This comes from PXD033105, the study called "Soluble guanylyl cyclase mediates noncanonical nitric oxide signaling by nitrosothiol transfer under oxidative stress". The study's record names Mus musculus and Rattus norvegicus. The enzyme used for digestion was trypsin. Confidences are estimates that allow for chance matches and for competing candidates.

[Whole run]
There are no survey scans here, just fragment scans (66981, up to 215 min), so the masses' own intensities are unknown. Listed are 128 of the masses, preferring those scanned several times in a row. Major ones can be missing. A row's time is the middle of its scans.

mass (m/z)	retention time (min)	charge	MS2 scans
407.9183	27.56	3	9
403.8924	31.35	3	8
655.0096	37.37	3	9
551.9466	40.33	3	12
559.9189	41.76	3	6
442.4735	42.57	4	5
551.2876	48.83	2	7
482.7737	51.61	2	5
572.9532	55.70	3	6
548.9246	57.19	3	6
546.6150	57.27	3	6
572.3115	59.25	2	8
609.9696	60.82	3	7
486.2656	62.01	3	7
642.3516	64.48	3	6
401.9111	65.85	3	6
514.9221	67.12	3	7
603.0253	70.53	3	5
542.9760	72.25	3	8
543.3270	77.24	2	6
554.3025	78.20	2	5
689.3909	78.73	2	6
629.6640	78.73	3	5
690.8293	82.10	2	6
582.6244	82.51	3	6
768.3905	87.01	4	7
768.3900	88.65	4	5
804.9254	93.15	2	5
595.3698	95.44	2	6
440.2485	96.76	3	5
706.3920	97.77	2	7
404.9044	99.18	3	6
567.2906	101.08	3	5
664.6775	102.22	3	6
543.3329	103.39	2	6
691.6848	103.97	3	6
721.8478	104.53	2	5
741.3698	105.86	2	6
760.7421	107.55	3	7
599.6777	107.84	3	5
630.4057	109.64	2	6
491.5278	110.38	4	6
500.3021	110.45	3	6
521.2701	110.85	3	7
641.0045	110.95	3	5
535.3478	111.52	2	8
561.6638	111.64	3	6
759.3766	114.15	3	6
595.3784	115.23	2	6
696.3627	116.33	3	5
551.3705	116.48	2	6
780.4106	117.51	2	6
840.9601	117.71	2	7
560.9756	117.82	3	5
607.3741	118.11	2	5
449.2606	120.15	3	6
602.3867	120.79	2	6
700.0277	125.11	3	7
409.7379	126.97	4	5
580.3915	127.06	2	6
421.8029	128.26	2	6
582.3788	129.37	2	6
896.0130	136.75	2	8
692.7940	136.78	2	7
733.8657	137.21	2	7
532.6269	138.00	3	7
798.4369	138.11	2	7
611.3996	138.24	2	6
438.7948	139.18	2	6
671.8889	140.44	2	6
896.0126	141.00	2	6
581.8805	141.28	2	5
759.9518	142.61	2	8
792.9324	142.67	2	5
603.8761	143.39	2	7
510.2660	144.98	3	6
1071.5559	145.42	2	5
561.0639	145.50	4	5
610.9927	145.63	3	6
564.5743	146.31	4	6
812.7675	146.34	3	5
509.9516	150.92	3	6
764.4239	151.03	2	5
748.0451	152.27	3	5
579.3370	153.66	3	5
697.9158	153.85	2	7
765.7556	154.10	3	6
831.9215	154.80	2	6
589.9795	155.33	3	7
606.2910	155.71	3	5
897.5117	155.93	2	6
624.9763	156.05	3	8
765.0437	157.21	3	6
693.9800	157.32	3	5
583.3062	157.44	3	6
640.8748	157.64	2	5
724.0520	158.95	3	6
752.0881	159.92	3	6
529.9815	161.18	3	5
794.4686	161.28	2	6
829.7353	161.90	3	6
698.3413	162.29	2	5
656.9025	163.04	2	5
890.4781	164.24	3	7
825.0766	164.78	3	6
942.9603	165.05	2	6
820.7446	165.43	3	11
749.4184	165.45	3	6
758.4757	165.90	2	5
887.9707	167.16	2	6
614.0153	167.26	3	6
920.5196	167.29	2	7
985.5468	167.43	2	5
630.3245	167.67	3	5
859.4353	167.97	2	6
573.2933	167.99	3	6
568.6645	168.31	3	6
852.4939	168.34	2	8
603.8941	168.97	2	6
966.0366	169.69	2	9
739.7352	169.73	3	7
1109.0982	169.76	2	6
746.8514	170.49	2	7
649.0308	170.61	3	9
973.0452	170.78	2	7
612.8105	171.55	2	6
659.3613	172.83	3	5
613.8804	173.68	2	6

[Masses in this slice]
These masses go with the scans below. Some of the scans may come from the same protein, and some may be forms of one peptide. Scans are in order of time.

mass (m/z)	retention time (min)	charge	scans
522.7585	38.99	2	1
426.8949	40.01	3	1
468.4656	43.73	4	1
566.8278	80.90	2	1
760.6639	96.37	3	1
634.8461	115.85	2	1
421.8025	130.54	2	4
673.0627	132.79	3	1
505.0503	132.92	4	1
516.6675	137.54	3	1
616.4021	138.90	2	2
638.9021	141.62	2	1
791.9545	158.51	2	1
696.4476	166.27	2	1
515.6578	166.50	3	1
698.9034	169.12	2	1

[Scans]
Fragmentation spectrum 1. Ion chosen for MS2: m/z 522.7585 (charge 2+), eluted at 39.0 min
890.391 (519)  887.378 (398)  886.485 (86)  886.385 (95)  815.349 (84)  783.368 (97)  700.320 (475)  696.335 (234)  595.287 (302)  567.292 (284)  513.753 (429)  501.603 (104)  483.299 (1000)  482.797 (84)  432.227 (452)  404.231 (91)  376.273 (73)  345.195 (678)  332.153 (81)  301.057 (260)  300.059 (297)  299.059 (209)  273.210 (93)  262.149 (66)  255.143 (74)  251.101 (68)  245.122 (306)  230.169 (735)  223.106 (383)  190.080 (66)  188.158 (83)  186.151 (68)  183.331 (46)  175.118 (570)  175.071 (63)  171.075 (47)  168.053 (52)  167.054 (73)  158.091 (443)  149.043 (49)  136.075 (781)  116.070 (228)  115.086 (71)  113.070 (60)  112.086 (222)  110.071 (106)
Proposed peptide: (tmt)-DSYTSSR
Match probability: 99%
Other possibilities: nothing close
From: RNA-binding motif protein, X chromosome (Rbmx, Q4V898, Rattus norvegicus)
Annotated peaks: 136.075 = Y immonium; 230.169 = cleaved tag; 345.195 = b1; 175.118 = y1; 700.320 = y6; 432.227 = b2; 158.091 = y1-NH3; 513.753 = p-H2O++; 223.106 = SY-CO internal; 245.122 = y2-NH3; 595.287 = b3; 567.292 = a3; 696.335 = b4; 112.086 = R-NH3 immonium; 783.368 = b5; 404.231 = a2; 332.153 = y3-NH3; 251.101 = SY internal; 262.149 = y2; 175.071 = SS internal

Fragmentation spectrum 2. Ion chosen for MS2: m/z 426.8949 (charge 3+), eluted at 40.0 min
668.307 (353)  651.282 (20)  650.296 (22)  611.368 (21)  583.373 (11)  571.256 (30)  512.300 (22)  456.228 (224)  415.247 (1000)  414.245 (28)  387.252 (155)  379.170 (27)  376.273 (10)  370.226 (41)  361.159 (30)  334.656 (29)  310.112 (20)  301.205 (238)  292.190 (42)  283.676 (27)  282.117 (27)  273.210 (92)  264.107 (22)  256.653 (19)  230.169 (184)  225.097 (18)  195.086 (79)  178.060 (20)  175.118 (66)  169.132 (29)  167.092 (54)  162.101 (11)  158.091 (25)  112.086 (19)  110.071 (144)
Proposed peptide: (tmt)-ANPVPDGHSR
Match probability: 99%
Other possibilities: nothing close
From: Endothelin-converting enzyme 1 (Ece1, P42893, Rattus norvegicus)
Annotated peaks: 415.247 = b2; 668.307 = y6; 301.205 = b1; 456.228 = y4; 230.169 = cleaved tag; 387.252 = a2; 110.071 = H immonium; 273.210 = a1; 195.086 = GH internal; 175.118 = y1; 167.092 = GH-CO internal; 571.256 = y5; 334.656 = y6++; 282.117 = GHS internal; 158.091 = y1-NH3; 650.296 = y6-H2O; 264.107 = GHS-H2O internal; 512.300 = b3; 611.368 = b4; 310.112 = DGH internal; 651.282 = y6-NH3; 112.086 = R-NH3 immonium; 225.097 = HS internal; 583.373 = a4

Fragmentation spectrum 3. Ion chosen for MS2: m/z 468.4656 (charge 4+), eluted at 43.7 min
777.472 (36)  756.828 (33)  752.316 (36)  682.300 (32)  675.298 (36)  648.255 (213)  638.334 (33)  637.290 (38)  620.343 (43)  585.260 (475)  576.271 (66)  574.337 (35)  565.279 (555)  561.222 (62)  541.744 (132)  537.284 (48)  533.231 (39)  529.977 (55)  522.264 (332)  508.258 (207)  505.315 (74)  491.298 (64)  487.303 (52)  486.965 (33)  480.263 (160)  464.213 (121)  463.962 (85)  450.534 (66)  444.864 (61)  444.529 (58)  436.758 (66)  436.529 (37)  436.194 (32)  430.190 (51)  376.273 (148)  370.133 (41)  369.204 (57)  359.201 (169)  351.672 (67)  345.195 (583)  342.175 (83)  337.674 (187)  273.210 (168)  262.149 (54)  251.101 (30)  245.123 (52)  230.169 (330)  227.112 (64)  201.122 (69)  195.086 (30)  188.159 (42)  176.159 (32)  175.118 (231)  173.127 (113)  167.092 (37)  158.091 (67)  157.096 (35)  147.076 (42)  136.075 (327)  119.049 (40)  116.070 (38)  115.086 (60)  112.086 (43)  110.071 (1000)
Proposed peptide: (tmt)-DYGHSSSRDDYPSR
Match probability: 99%
Other possibilities: nothing close
From: RNA-binding motif protein, X chromosome (Rbmx, Q4V898, Rattus norvegicus)
Annotated peaks: 110.071 = H immonium; 345.195 = b1; 565.279 = b3; 585.260 = y10++; 522.264 = y4; 230.169 = cleaved tag; 136.075 = Y immonium; 175.118 = y1; 508.258 = b2; 359.201 = y3; 480.263 = a2; 541.744 = y9++; 464.213 = p-NH3++++; 463.962 = p-H2O++++; 342.175 = y3-NH3; 351.672 = b4++; 158.091 = y1-NH3; 450.534 = b10+++; 262.149 = y2; 245.123 = y2-NH3; 537.284 = a3; 112.086 = R-NH3 immonium; 533.231 = y9-NH3++; 637.290 = y5; 436.529 = y11+++ M+1; 167.092 = GH-CO internal; 675.298 = b10++; 752.316 = y6; 756.828 = b11++; 682.300 = y12++; 436.194 = y11+++; 195.086 = GH internal

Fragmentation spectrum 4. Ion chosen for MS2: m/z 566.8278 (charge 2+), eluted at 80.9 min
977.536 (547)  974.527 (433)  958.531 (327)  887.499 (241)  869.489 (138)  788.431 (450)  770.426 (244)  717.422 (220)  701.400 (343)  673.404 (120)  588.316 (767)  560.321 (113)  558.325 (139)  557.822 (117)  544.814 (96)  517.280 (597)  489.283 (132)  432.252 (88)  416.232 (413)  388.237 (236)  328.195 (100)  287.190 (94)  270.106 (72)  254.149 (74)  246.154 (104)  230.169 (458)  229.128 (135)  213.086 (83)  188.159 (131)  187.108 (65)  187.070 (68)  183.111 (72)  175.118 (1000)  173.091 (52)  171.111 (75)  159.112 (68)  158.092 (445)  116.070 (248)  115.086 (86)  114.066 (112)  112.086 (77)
Proposed peptide: (tmt)-GETALSVAR
Match probability: 99%
Other possibilities: nothing close
From: Oxaloacetate tautomerase Fahd2a, mitochondrial (Fahd2a, B2RYW9, Rattus norvegicus)
Annotated peaks: 175.118 = y1; 588.316 = b4; 517.280 = b3; 230.169 = cleaved tag; 788.431 = b6; 158.092 = y1-NH3; 416.232 = b2; 701.400 = b5; 958.531 = b8; 770.426 = b6-H2O; 887.499 = b7; 388.237 = a2; 717.422 = y7; 558.325 = p-H2O++ M+1; 869.489 = b7-H2O; 229.128 = y2-NH3; 489.283 = a3; 673.404 = a5; 557.822 = p-H2O++; 560.321 = a4; 246.154 = y2; 328.195 = y3-NH3; 287.190 = b1; 432.252 = y4; 112.086 = R-NH3 immonium; 171.111 = VA internal; 159.112 = SV-CO internal; 187.108 = SV internal; 173.091 = TA internal

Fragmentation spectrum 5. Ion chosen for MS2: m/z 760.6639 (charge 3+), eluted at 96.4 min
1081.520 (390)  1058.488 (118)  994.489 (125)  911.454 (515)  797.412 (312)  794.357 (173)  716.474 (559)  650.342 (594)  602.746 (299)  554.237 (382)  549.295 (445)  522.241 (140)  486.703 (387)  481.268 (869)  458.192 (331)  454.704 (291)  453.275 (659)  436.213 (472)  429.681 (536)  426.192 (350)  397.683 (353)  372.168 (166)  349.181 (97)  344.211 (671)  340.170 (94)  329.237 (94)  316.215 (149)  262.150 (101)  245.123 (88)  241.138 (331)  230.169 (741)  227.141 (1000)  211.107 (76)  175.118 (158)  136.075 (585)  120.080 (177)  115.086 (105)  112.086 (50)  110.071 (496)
Proposed peptide: (tmt)-GGHM(ox)DDGGYSM(ox)NFTLSSSR
Match probability: 99%
Other possibilities: nothing close
From: RNA-binding motif protein, X chromosome (Rbmx, Q4V898, Rattus norvegicus)
Annotated peaks: 481.268 = b3; 230.169 = cleaved tag; 344.211 = b2; 453.275 = a3; 650.342 = y6; 136.075 = Y immonium; 429.681 = b6++; 911.454 = y8; 110.071 = H immonium; 436.213 = y4; 549.295 = y5; 1081.520 = y10-CH4SO; 486.703 = b8++; 458.192 = b7++; 241.138 = b3++; 797.412 = y7; 602.746 = b10-H2O++; 120.080 = F immonium; 794.357 = b6-CH4SO; 372.168 = b5++; 175.118 = y1; 316.215 = a2; 994.489 = y9-CH4SO; 1058.488 = y9; 262.150 = y2; 349.181 = y3; 245.123 = y2-NH3; 112.086 = R-NH3 immonium

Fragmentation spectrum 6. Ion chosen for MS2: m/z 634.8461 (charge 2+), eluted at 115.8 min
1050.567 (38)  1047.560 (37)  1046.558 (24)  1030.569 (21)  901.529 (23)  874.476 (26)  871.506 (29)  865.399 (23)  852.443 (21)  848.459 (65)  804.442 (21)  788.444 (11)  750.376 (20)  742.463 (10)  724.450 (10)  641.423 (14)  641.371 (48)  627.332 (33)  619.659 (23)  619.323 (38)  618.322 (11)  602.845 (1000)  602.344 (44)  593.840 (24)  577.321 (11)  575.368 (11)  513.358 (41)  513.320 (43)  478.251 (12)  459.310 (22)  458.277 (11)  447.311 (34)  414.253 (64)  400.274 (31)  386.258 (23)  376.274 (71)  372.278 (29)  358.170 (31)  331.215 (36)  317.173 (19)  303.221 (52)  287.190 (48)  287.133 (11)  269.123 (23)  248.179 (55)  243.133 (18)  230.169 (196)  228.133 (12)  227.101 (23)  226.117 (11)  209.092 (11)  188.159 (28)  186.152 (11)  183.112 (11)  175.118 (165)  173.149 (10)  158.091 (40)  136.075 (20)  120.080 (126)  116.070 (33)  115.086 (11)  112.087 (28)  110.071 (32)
Proposed peptide: (tmt)-TM(ox)VQFLER
Match probability: 99%
Other possibilities: nothing close
From: Oxaloacetate tautomerase Fahd2a, mitochondrial (Fahd2a, B2RYW9, Rattus norvegicus)
Annotated peaks: 602.845 = p-CH4SO++; 230.169 = cleaved tag; 175.118 = y1; 120.080 = F immonium; 414.253 = b2-CH4SO; 303.221 = a1; 513.320 = b3-CH4SO; 158.091 = y1-NH3; 331.215 = b1; 112.087 = R-NH3 immonium; 874.476 = y7-CH4SO; 901.529 = b6-CH4SO; 1030.569 = b7-CH4SO; 852.443 = b5; 478.251 = b2; 788.444 = b5-CH4SO; 287.133 = y2-NH3; 577.321 = b3

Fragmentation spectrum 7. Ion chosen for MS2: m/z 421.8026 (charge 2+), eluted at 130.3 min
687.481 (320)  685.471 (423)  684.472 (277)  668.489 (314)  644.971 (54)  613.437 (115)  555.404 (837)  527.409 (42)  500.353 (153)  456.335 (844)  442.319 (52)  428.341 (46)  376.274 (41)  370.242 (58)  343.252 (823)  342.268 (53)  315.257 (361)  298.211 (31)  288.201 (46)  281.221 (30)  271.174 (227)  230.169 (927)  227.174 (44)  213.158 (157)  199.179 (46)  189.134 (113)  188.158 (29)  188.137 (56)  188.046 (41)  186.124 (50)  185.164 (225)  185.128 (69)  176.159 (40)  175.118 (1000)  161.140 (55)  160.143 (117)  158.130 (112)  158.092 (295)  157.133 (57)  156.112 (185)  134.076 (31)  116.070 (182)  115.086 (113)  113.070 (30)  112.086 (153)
Proposed peptide: no reliable match

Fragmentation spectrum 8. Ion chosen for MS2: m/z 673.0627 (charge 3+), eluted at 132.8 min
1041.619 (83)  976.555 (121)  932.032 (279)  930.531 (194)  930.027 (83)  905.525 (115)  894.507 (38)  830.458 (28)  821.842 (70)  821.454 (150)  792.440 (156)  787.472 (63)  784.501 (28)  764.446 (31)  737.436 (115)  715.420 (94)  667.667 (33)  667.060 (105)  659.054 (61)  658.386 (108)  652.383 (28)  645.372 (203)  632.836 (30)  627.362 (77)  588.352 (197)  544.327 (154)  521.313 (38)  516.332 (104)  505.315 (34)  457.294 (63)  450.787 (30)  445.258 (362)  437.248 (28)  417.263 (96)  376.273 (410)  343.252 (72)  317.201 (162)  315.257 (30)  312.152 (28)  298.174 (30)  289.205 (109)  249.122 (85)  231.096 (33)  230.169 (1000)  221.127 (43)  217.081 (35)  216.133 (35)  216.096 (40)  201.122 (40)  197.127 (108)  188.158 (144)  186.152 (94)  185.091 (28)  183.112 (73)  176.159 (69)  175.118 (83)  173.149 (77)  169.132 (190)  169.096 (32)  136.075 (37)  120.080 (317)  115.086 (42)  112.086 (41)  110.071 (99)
Proposed peptide: (tmt)-SQVTFLAPVTRPDK(tmt)
Match probability: 99%
Other possibilities: nothing close
From: Oxaloacetate tautomerase Fahd2a, mitochondrial (Fahd2a, B2RYW9, Rattus norvegicus)
Annotated peaks: 230.169 = cleaved tag; 376.273 = y1; 445.258 = b2; 120.080 = F immonium; 645.372 = b4; 588.352 = y3; 169.132 = PV-CO internal; 317.201 = b1; 792.440 = b5; 544.327 = b3; 821.454 = b13++; 976.555 = b7; 737.436 = y11++; 905.525 = b6; 289.205 = a1; 197.127 = PV internal; 667.060 = p-H2O+++; 516.332 = a3; 417.263 = a2; 715.420 = b11++; 249.122 = TF internal; 1041.619 = y7; 627.362 = b4-H2O; 183.112 = VT-H2O internal; 221.127 = TF-CO internal; 112.086 = R-NH3 immonium; 201.122 = VT internal; 521.313 = y7++; 169.096 = AP internal; 764.446 = a5; 298.174 = PVT internal

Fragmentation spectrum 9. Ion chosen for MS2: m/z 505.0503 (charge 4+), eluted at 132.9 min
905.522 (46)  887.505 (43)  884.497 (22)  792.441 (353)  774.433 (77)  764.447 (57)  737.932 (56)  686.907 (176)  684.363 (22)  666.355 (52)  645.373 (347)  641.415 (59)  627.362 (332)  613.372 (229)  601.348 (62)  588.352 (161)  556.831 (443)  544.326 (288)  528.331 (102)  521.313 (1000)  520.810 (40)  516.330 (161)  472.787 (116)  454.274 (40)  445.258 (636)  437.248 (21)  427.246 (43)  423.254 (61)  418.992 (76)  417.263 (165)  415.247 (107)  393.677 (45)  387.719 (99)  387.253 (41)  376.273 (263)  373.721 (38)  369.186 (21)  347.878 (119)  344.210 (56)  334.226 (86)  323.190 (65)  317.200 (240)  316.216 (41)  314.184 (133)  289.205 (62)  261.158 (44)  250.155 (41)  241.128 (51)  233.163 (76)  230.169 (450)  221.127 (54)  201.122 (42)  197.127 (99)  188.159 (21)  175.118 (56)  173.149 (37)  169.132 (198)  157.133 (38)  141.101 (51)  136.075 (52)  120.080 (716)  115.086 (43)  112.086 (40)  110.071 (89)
The same neutral mass as scan 8, at another charge and at about the same time. Shared peaks include scan 8's b2, b3, b4, b5, b6, y1, y3 and y7++.
Proposed peptide: (tmt)-SQVTFLAPVTRPDK(tmt)
Match probability: 99%
Other possibilities: nothing close
From: Oxaloacetate tautomerase Fahd2a, mitochondrial (Fahd2a, B2RYW9, Rattus norvegicus)
Annotated peaks: 521.313 = y7++; 120.080 = F immonium; 445.258 = b2; 230.169 = cleaved tag; 556.831 = y8++; 792.441 = b5; 645.373 = b4; 627.362 = b4-H2O; 544.326 = b3; 376.273 = y1; 317.200 = b1; 613.372 = y9++; 169.132 = PV-CO internal; 686.907 = y10++; 417.263 = a2; 588.352 = y3; 516.330 = a3; 347.878 = y7+++; 472.787 = y6++; 197.127 = PV internal; 774.433 = b5-H2O; 233.163 = FL-CO internal; 289.205 = a1; 423.254 = y5++; 764.447 = a5; 666.355 = PVTRPD internal; 905.522 = b6; 261.158 = FL internal; 427.246 = b2-H2O; 201.122 = VT internal; 454.274 = PVTR internal; 112.086 = R-NH3 immonium; 369.186 = RPD internal

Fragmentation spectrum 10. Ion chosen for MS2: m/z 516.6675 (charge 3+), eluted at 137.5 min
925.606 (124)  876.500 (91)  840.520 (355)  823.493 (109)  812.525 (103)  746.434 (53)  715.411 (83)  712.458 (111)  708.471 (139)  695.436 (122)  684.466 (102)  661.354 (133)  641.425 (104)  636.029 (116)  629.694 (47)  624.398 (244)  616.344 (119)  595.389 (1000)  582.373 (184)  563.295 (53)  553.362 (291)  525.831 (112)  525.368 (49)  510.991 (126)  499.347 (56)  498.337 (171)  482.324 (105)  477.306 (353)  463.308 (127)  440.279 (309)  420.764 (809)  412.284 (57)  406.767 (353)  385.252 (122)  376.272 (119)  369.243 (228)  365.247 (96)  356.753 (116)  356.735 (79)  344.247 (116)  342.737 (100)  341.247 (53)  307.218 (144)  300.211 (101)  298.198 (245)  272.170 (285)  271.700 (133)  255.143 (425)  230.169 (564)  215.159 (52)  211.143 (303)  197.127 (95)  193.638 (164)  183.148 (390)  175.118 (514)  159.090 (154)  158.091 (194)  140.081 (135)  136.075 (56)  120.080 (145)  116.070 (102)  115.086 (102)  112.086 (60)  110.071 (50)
Proposed peptide: (tmt)-RALAAQLPLIPR
Match probability: 99%
Other possibilities: nothing close
From: Oxaloacetate tautomerase Fahd2a, mitochondrial (Fahd2a, B2RYW9, Rattus norvegicus)
Annotated peaks: 595.389 = y5; 420.764 = b6++; 230.169 = cleaved tag; 175.118 = y1; 255.143 = y2-NH3; 183.148 = LP-CO internal; 840.520 = b6; 477.306 = b7++; 440.279 = b2-NH3; 211.143 = LP internal; 553.362 = b3-NH3; 272.170 = y2; 298.198 = y5++; 624.398 = b4-NH3; 158.091 = y1-NH3; 582.373 = b9++; 498.337 = y4; 193.638 = b1++; 708.471 = y6; 510.991 = p-NH3+++; 385.252 = y3; 695.436 = b5-NH3; 525.831 = b8++; 712.458 = b5; 823.493 = b6-NH3; 641.425 = b4; 812.525 = a6; 684.466 = a5; 356.735 = b5++; 112.086 = R-NH3 immonium

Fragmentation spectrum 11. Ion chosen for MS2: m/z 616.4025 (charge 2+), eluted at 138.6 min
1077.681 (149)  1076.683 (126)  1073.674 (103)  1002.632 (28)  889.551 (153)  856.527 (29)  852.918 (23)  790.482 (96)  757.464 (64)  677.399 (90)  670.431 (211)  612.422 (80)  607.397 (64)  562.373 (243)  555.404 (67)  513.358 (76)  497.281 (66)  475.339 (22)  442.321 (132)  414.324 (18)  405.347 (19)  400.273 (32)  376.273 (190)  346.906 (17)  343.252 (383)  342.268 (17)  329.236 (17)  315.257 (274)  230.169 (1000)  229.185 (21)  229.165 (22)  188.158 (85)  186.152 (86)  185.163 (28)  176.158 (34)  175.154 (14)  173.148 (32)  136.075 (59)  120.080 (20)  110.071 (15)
Proposed peptide: (tmt)-IVLDSVK(tmt)
Match probability: 99%
Other possibilities: nothing close
From: Tubulin-specific chaperone A (Tbca, Q6PEC1, Rattus norvegicus)
Annotated peaks: 230.169 = cleaved tag; 343.252 = b1; 315.257 = a1; 562.373 = y3; 670.431 = b4; 376.273 = y1; 889.551 = y6; 442.321 = b2; 790.482 = y5; 677.399 = y4; 555.404 = b3; 757.464 = b5; 607.397 = p-H2O++; 856.527 = b6; 475.339 = y2; 414.324 = a2

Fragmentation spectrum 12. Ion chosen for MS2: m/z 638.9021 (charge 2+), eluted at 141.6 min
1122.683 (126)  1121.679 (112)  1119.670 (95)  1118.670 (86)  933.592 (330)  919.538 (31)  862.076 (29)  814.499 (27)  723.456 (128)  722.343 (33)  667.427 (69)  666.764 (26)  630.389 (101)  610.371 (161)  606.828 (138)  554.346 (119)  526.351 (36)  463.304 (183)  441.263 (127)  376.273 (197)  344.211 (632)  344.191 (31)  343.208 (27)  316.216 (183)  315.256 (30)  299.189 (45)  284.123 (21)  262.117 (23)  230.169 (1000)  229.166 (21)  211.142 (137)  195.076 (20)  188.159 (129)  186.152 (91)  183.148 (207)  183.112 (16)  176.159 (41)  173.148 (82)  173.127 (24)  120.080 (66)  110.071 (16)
Proposed peptide: (tmt)-NPIIFSK(tmt)
Match probability: 99%
Other possibilities: nothing close
From: Oxaloacetate tautomerase Fahd2a, mitochondrial (Fahd2a, B2RYW9, Rattus norvegicus)
Annotated peaks: 230.169 = cleaved tag; 344.211 = b1; 933.592 = y6; 183.148 = PI-CO internal; 376.273 = y1; 463.304 = y2; 316.216 = a1; 610.371 = y3; 211.142 = PI internal; 723.456 = y4; 441.263 = b2; 554.346 = b3; 630.389 = p-NH3++; 667.427 = b4; 120.080 = F immonium; 526.351 = a3; 814.499 = b5

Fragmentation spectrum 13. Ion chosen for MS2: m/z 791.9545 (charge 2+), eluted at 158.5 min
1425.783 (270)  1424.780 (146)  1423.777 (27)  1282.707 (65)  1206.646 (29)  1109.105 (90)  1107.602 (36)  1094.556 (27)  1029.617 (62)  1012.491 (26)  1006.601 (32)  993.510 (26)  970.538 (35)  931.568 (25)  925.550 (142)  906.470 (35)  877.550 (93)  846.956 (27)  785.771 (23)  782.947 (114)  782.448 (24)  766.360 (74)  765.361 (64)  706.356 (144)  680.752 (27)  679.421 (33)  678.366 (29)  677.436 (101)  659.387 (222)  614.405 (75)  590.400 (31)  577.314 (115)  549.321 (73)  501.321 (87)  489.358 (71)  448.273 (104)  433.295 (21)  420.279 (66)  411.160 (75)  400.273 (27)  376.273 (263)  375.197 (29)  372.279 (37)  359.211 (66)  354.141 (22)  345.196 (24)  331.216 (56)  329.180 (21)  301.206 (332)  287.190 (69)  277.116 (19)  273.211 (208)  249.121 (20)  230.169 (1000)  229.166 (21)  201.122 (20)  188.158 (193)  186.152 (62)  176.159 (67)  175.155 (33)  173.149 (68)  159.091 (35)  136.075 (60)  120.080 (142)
Proposed peptide: (tmt)-AFEESLSTLK(tmt)
Match probability: 99%
Other possibilities: nothing close
From: Endothelin-converting enzyme 1 (Ece1, P42893, Rattus norvegicus)
Annotated peaks: 230.169 = cleaved tag; 301.206 = b1; 376.273 = y1; 273.211 = a1; 706.356 = b4; 120.080 = F immonium; 577.314 = b3; 782.947 = p-H2O++; 448.273 = b2; 677.436 = y4; 877.550 = y6; 549.321 = a3; 489.358 = y2; 420.279 = a2; 1282.707 = y9; 906.470 = b6; 1006.601 = y7; 590.400 = y3; 678.366 = a4; 1094.556 = b8; 993.510 = b7

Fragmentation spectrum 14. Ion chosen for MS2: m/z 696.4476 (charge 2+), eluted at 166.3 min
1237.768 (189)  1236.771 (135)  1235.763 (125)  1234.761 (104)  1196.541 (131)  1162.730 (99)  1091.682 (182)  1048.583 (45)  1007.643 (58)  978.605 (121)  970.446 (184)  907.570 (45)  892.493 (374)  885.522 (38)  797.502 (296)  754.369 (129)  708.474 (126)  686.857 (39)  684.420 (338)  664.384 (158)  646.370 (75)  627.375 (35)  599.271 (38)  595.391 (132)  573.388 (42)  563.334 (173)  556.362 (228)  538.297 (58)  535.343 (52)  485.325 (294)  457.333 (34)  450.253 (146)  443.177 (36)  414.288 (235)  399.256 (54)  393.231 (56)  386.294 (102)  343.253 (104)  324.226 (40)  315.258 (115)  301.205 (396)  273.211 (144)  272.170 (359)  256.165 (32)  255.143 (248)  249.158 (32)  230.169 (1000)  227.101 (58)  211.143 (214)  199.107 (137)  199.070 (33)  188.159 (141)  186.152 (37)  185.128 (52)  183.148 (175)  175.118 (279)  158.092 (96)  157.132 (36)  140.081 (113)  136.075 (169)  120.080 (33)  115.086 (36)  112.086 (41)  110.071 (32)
Compared with scan 10, this peptide measures about 156.10 Da lighter. Shared peaks include that scan's y1, y2, y5 and y6. Moved by the same mass: that scan's b4 to 485.325 (b3 here), b5 to 556.362 (b4 here), b6 to 684.420 (b5 here).
Proposed peptide: (tmt)-ALAAQLPLIPR
Match probability: 99%
Other possibilities: nothing close
From: Oxaloacetate tautomerase Fahd2a, mitochondrial (Fahd2a, B2RYW9, Rattus norvegicus)
Annotated peaks: 230.169 = cleaved tag; 301.205 = b1; 272.170 = y2; 684.420 = b5; 797.502 = b6; 485.325 = b3; 175.118 = y1; 255.143 = y2-NH3; 414.288 = b2; 556.362 = b4; 211.143 = LP internal; 1091.682 = y10; 183.148 = LP-CO internal; 273.211 = a1; 595.391 = y5; 708.474 = y6; 978.605 = y9; 386.294 = a2; 158.092 = y1-NH3; 1007.643 = b8; 185.128 = LA internal; 907.570 = y8; 112.086 = R-NH3 immonium; 324.226 = LPL internal; 157.132 = LA-CO internal; 457.333 = a3; 256.165 = LAA internal

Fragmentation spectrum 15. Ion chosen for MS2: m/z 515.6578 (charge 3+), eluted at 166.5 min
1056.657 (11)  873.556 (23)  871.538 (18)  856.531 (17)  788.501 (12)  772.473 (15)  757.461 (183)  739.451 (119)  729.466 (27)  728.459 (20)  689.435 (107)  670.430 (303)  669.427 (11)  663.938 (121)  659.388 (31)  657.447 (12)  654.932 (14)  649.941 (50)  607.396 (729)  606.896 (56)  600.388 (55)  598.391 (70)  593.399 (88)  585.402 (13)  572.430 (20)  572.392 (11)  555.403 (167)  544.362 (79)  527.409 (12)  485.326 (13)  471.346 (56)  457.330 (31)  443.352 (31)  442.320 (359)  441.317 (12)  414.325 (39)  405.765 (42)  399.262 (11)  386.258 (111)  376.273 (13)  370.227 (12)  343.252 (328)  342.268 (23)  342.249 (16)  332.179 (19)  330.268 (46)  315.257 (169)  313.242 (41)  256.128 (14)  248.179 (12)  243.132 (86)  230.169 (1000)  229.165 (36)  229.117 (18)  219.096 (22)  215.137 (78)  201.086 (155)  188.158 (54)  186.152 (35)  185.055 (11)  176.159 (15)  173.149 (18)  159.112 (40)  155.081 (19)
Against scan 11, the neutral mass is about 313.16 Da heavier. Recurring here: that scan's b1, b2, b3, b4, b5 and b6. Shifted by that mass: that scan's y1 to 689.435 (y4 here), y2 to 788.501 (y5 here).
Proposed peptide: (tmt)-IVLDSVK(tmt)LEA
Match probability: 99%
Other possibilities: nothing close
From: Tubulin-specific chaperone A (Tbca, Q6PEC1, Rattus norvegicus)
Annotated peaks: 230.169 = cleaved tag; 607.396 = b7++; 442.320 = b2; 343.252 = b1; 670.430 = b4; 757.461 = b5; 315.257 = a1; 555.403 = b3; 201.086 = y2-H2O; 663.938 = b8++; 739.451 = b5-H2O; 689.435 = y4; 243.132 = LE internal; 544.362 = SVK(tmt) internal; 215.137 = LE-CO internal; 598.391 = b7-H2O++; 471.346 = K(tmt)L internal; 600.388 = K(tmt)LE internal; 414.325 = a2; 659.388 = DSVK(tmt) internal; 457.330 = VK(tmt) internal; 443.352 = K(tmt)L-CO internal; 729.466 = a5; 219.096 = y2; 728.459 = b9++; 332.179 = y3; 229.117 = LD internal; 856.531 = b6; 654.932 = b8-H2O++; 657.447 = SVK(tmt)L internal; 788.501 = y5; 527.409 = a3

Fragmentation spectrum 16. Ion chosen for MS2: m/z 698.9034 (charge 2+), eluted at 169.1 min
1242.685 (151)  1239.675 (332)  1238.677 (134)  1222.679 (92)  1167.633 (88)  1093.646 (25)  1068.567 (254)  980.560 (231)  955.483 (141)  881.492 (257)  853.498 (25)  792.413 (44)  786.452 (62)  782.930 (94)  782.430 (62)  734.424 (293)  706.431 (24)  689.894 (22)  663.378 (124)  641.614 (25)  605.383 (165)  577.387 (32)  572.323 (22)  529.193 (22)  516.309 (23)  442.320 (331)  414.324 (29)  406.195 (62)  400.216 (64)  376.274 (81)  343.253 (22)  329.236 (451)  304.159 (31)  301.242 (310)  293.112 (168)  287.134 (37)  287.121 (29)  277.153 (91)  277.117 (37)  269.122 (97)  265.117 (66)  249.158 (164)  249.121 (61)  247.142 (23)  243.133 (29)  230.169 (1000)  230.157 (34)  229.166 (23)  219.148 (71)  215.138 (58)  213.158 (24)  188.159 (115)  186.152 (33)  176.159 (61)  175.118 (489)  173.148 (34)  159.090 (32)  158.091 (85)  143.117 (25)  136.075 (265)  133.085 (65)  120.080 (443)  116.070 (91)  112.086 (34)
Proposed peptide: (tmt)-VLYEFVLER
Match probability: 99%
Other possibilities: nothing close
From: Interferon-related developmental regulator 1 (Ifrd1, P20695, Rattus norvegicus)
Annotated peaks: 230.169 = cleaved tag; 175.118 = y1; 329.236 = b1; 120.080 = F immonium; 442.320 = b2; 301.242 = a1; 734.424 = b4; 136.075 = Y immonium; 881.492 = b5; 1068.567 = y8; 980.560 = b6; 293.112 = YE internal; 605.383 = b3; 249.158 = LY-CO internal; 955.483 = y7; 663.378 = y5; 1222.679 = b8; 277.153 = LY internal; 158.091 = y1-NH3; 219.148 = FV-CO internal; 265.117 = YE-CO internal; 400.216 = y3-NH3; 406.195 = LYE internal; 249.121 = EF-CO internal; 215.138 = LE-CO internal; 792.413 = y6; 287.134 = y2-NH3; 277.117 = EF internal; 112.086 = R-NH3 immonium; 577.387 = a3; 304.159 = y2; 243.133 = LE internal; 414.324 = a2; 1093.646 = b7; 853.498 = a5; 213.158 = VL internal; 706.431 = a4; 516.309 = y4; 247.142 = FV internal; 689.894 = p-H2O++

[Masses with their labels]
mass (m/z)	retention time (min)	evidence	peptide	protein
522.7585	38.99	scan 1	(tmt)-DSYTSSR	Rbmx
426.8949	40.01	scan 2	(tmt)-ANPVPDGHSR	Ece1
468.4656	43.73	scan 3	(tmt)-DYGHSSSRDDYPSR	Rbmx
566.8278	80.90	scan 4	(tmt)-GETALSVAR	Fahd2a
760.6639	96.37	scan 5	(tmt)-GGHM(ox)DDGGYSM(ox)NFTLSSSR	Rbmx
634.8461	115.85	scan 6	(tmt)-TM(ox)VQFLER	Fahd2a
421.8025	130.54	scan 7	unassigned	-
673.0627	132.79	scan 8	(tmt)-SQVTFLAPVTRPDK(tmt)	Fahd2a
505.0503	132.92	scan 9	(tmt)-SQVTFLAPVTRPDK(tmt)	Fahd2a
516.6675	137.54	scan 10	(tmt)-RALAAQLPLIPR	Fahd2a
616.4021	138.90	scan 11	(tmt)-IVLDSVK(tmt)	Tbca
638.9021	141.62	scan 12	(tmt)-NPIIFSK(tmt)	Fahd2a
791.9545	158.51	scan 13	(tmt)-AFEESLSTLK(tmt)	Ece1
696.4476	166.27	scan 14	(tmt)-ALAAQLPLIPR	Fahd2a
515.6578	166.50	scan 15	(tmt)-IVLDSVK(tmt)LEA	Tbca
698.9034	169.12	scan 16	(tmt)-VLYEFVLER	Ifrd1

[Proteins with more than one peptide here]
- Scans 1, 3 and 5: 3 peptides of RNA-binding motif protein, X chromosome (Rbmx, Q4V898, Rattus norvegicus). These scans cover residues 126-144, 245-258 and 325-331 of its 390 residues.
- Scans 2 and 13: 2 peptides of Endothelin-converting enzyme 1 (Ece1, P42893, Rattus norvegicus). These scans cover residues 128-137 and 466-475 of its 762 residues.
- Scans 4, 6, 8, 9, 10, 12 and 14: 6 peptides of Oxaloacetate tautomerase Fahd2a, mitochondrial (Fahd2a, B2RYW9, Rattus norvegicus). These scans cover residues 65-107 and 129-135 of its 313 residues.
- Scans 11 and 15: 2 peptides of Tubulin-specific chaperone A (Tbca, Q6PEC1, Rattus norvegicus). These scans cover residues 99-108 of its 108 residues.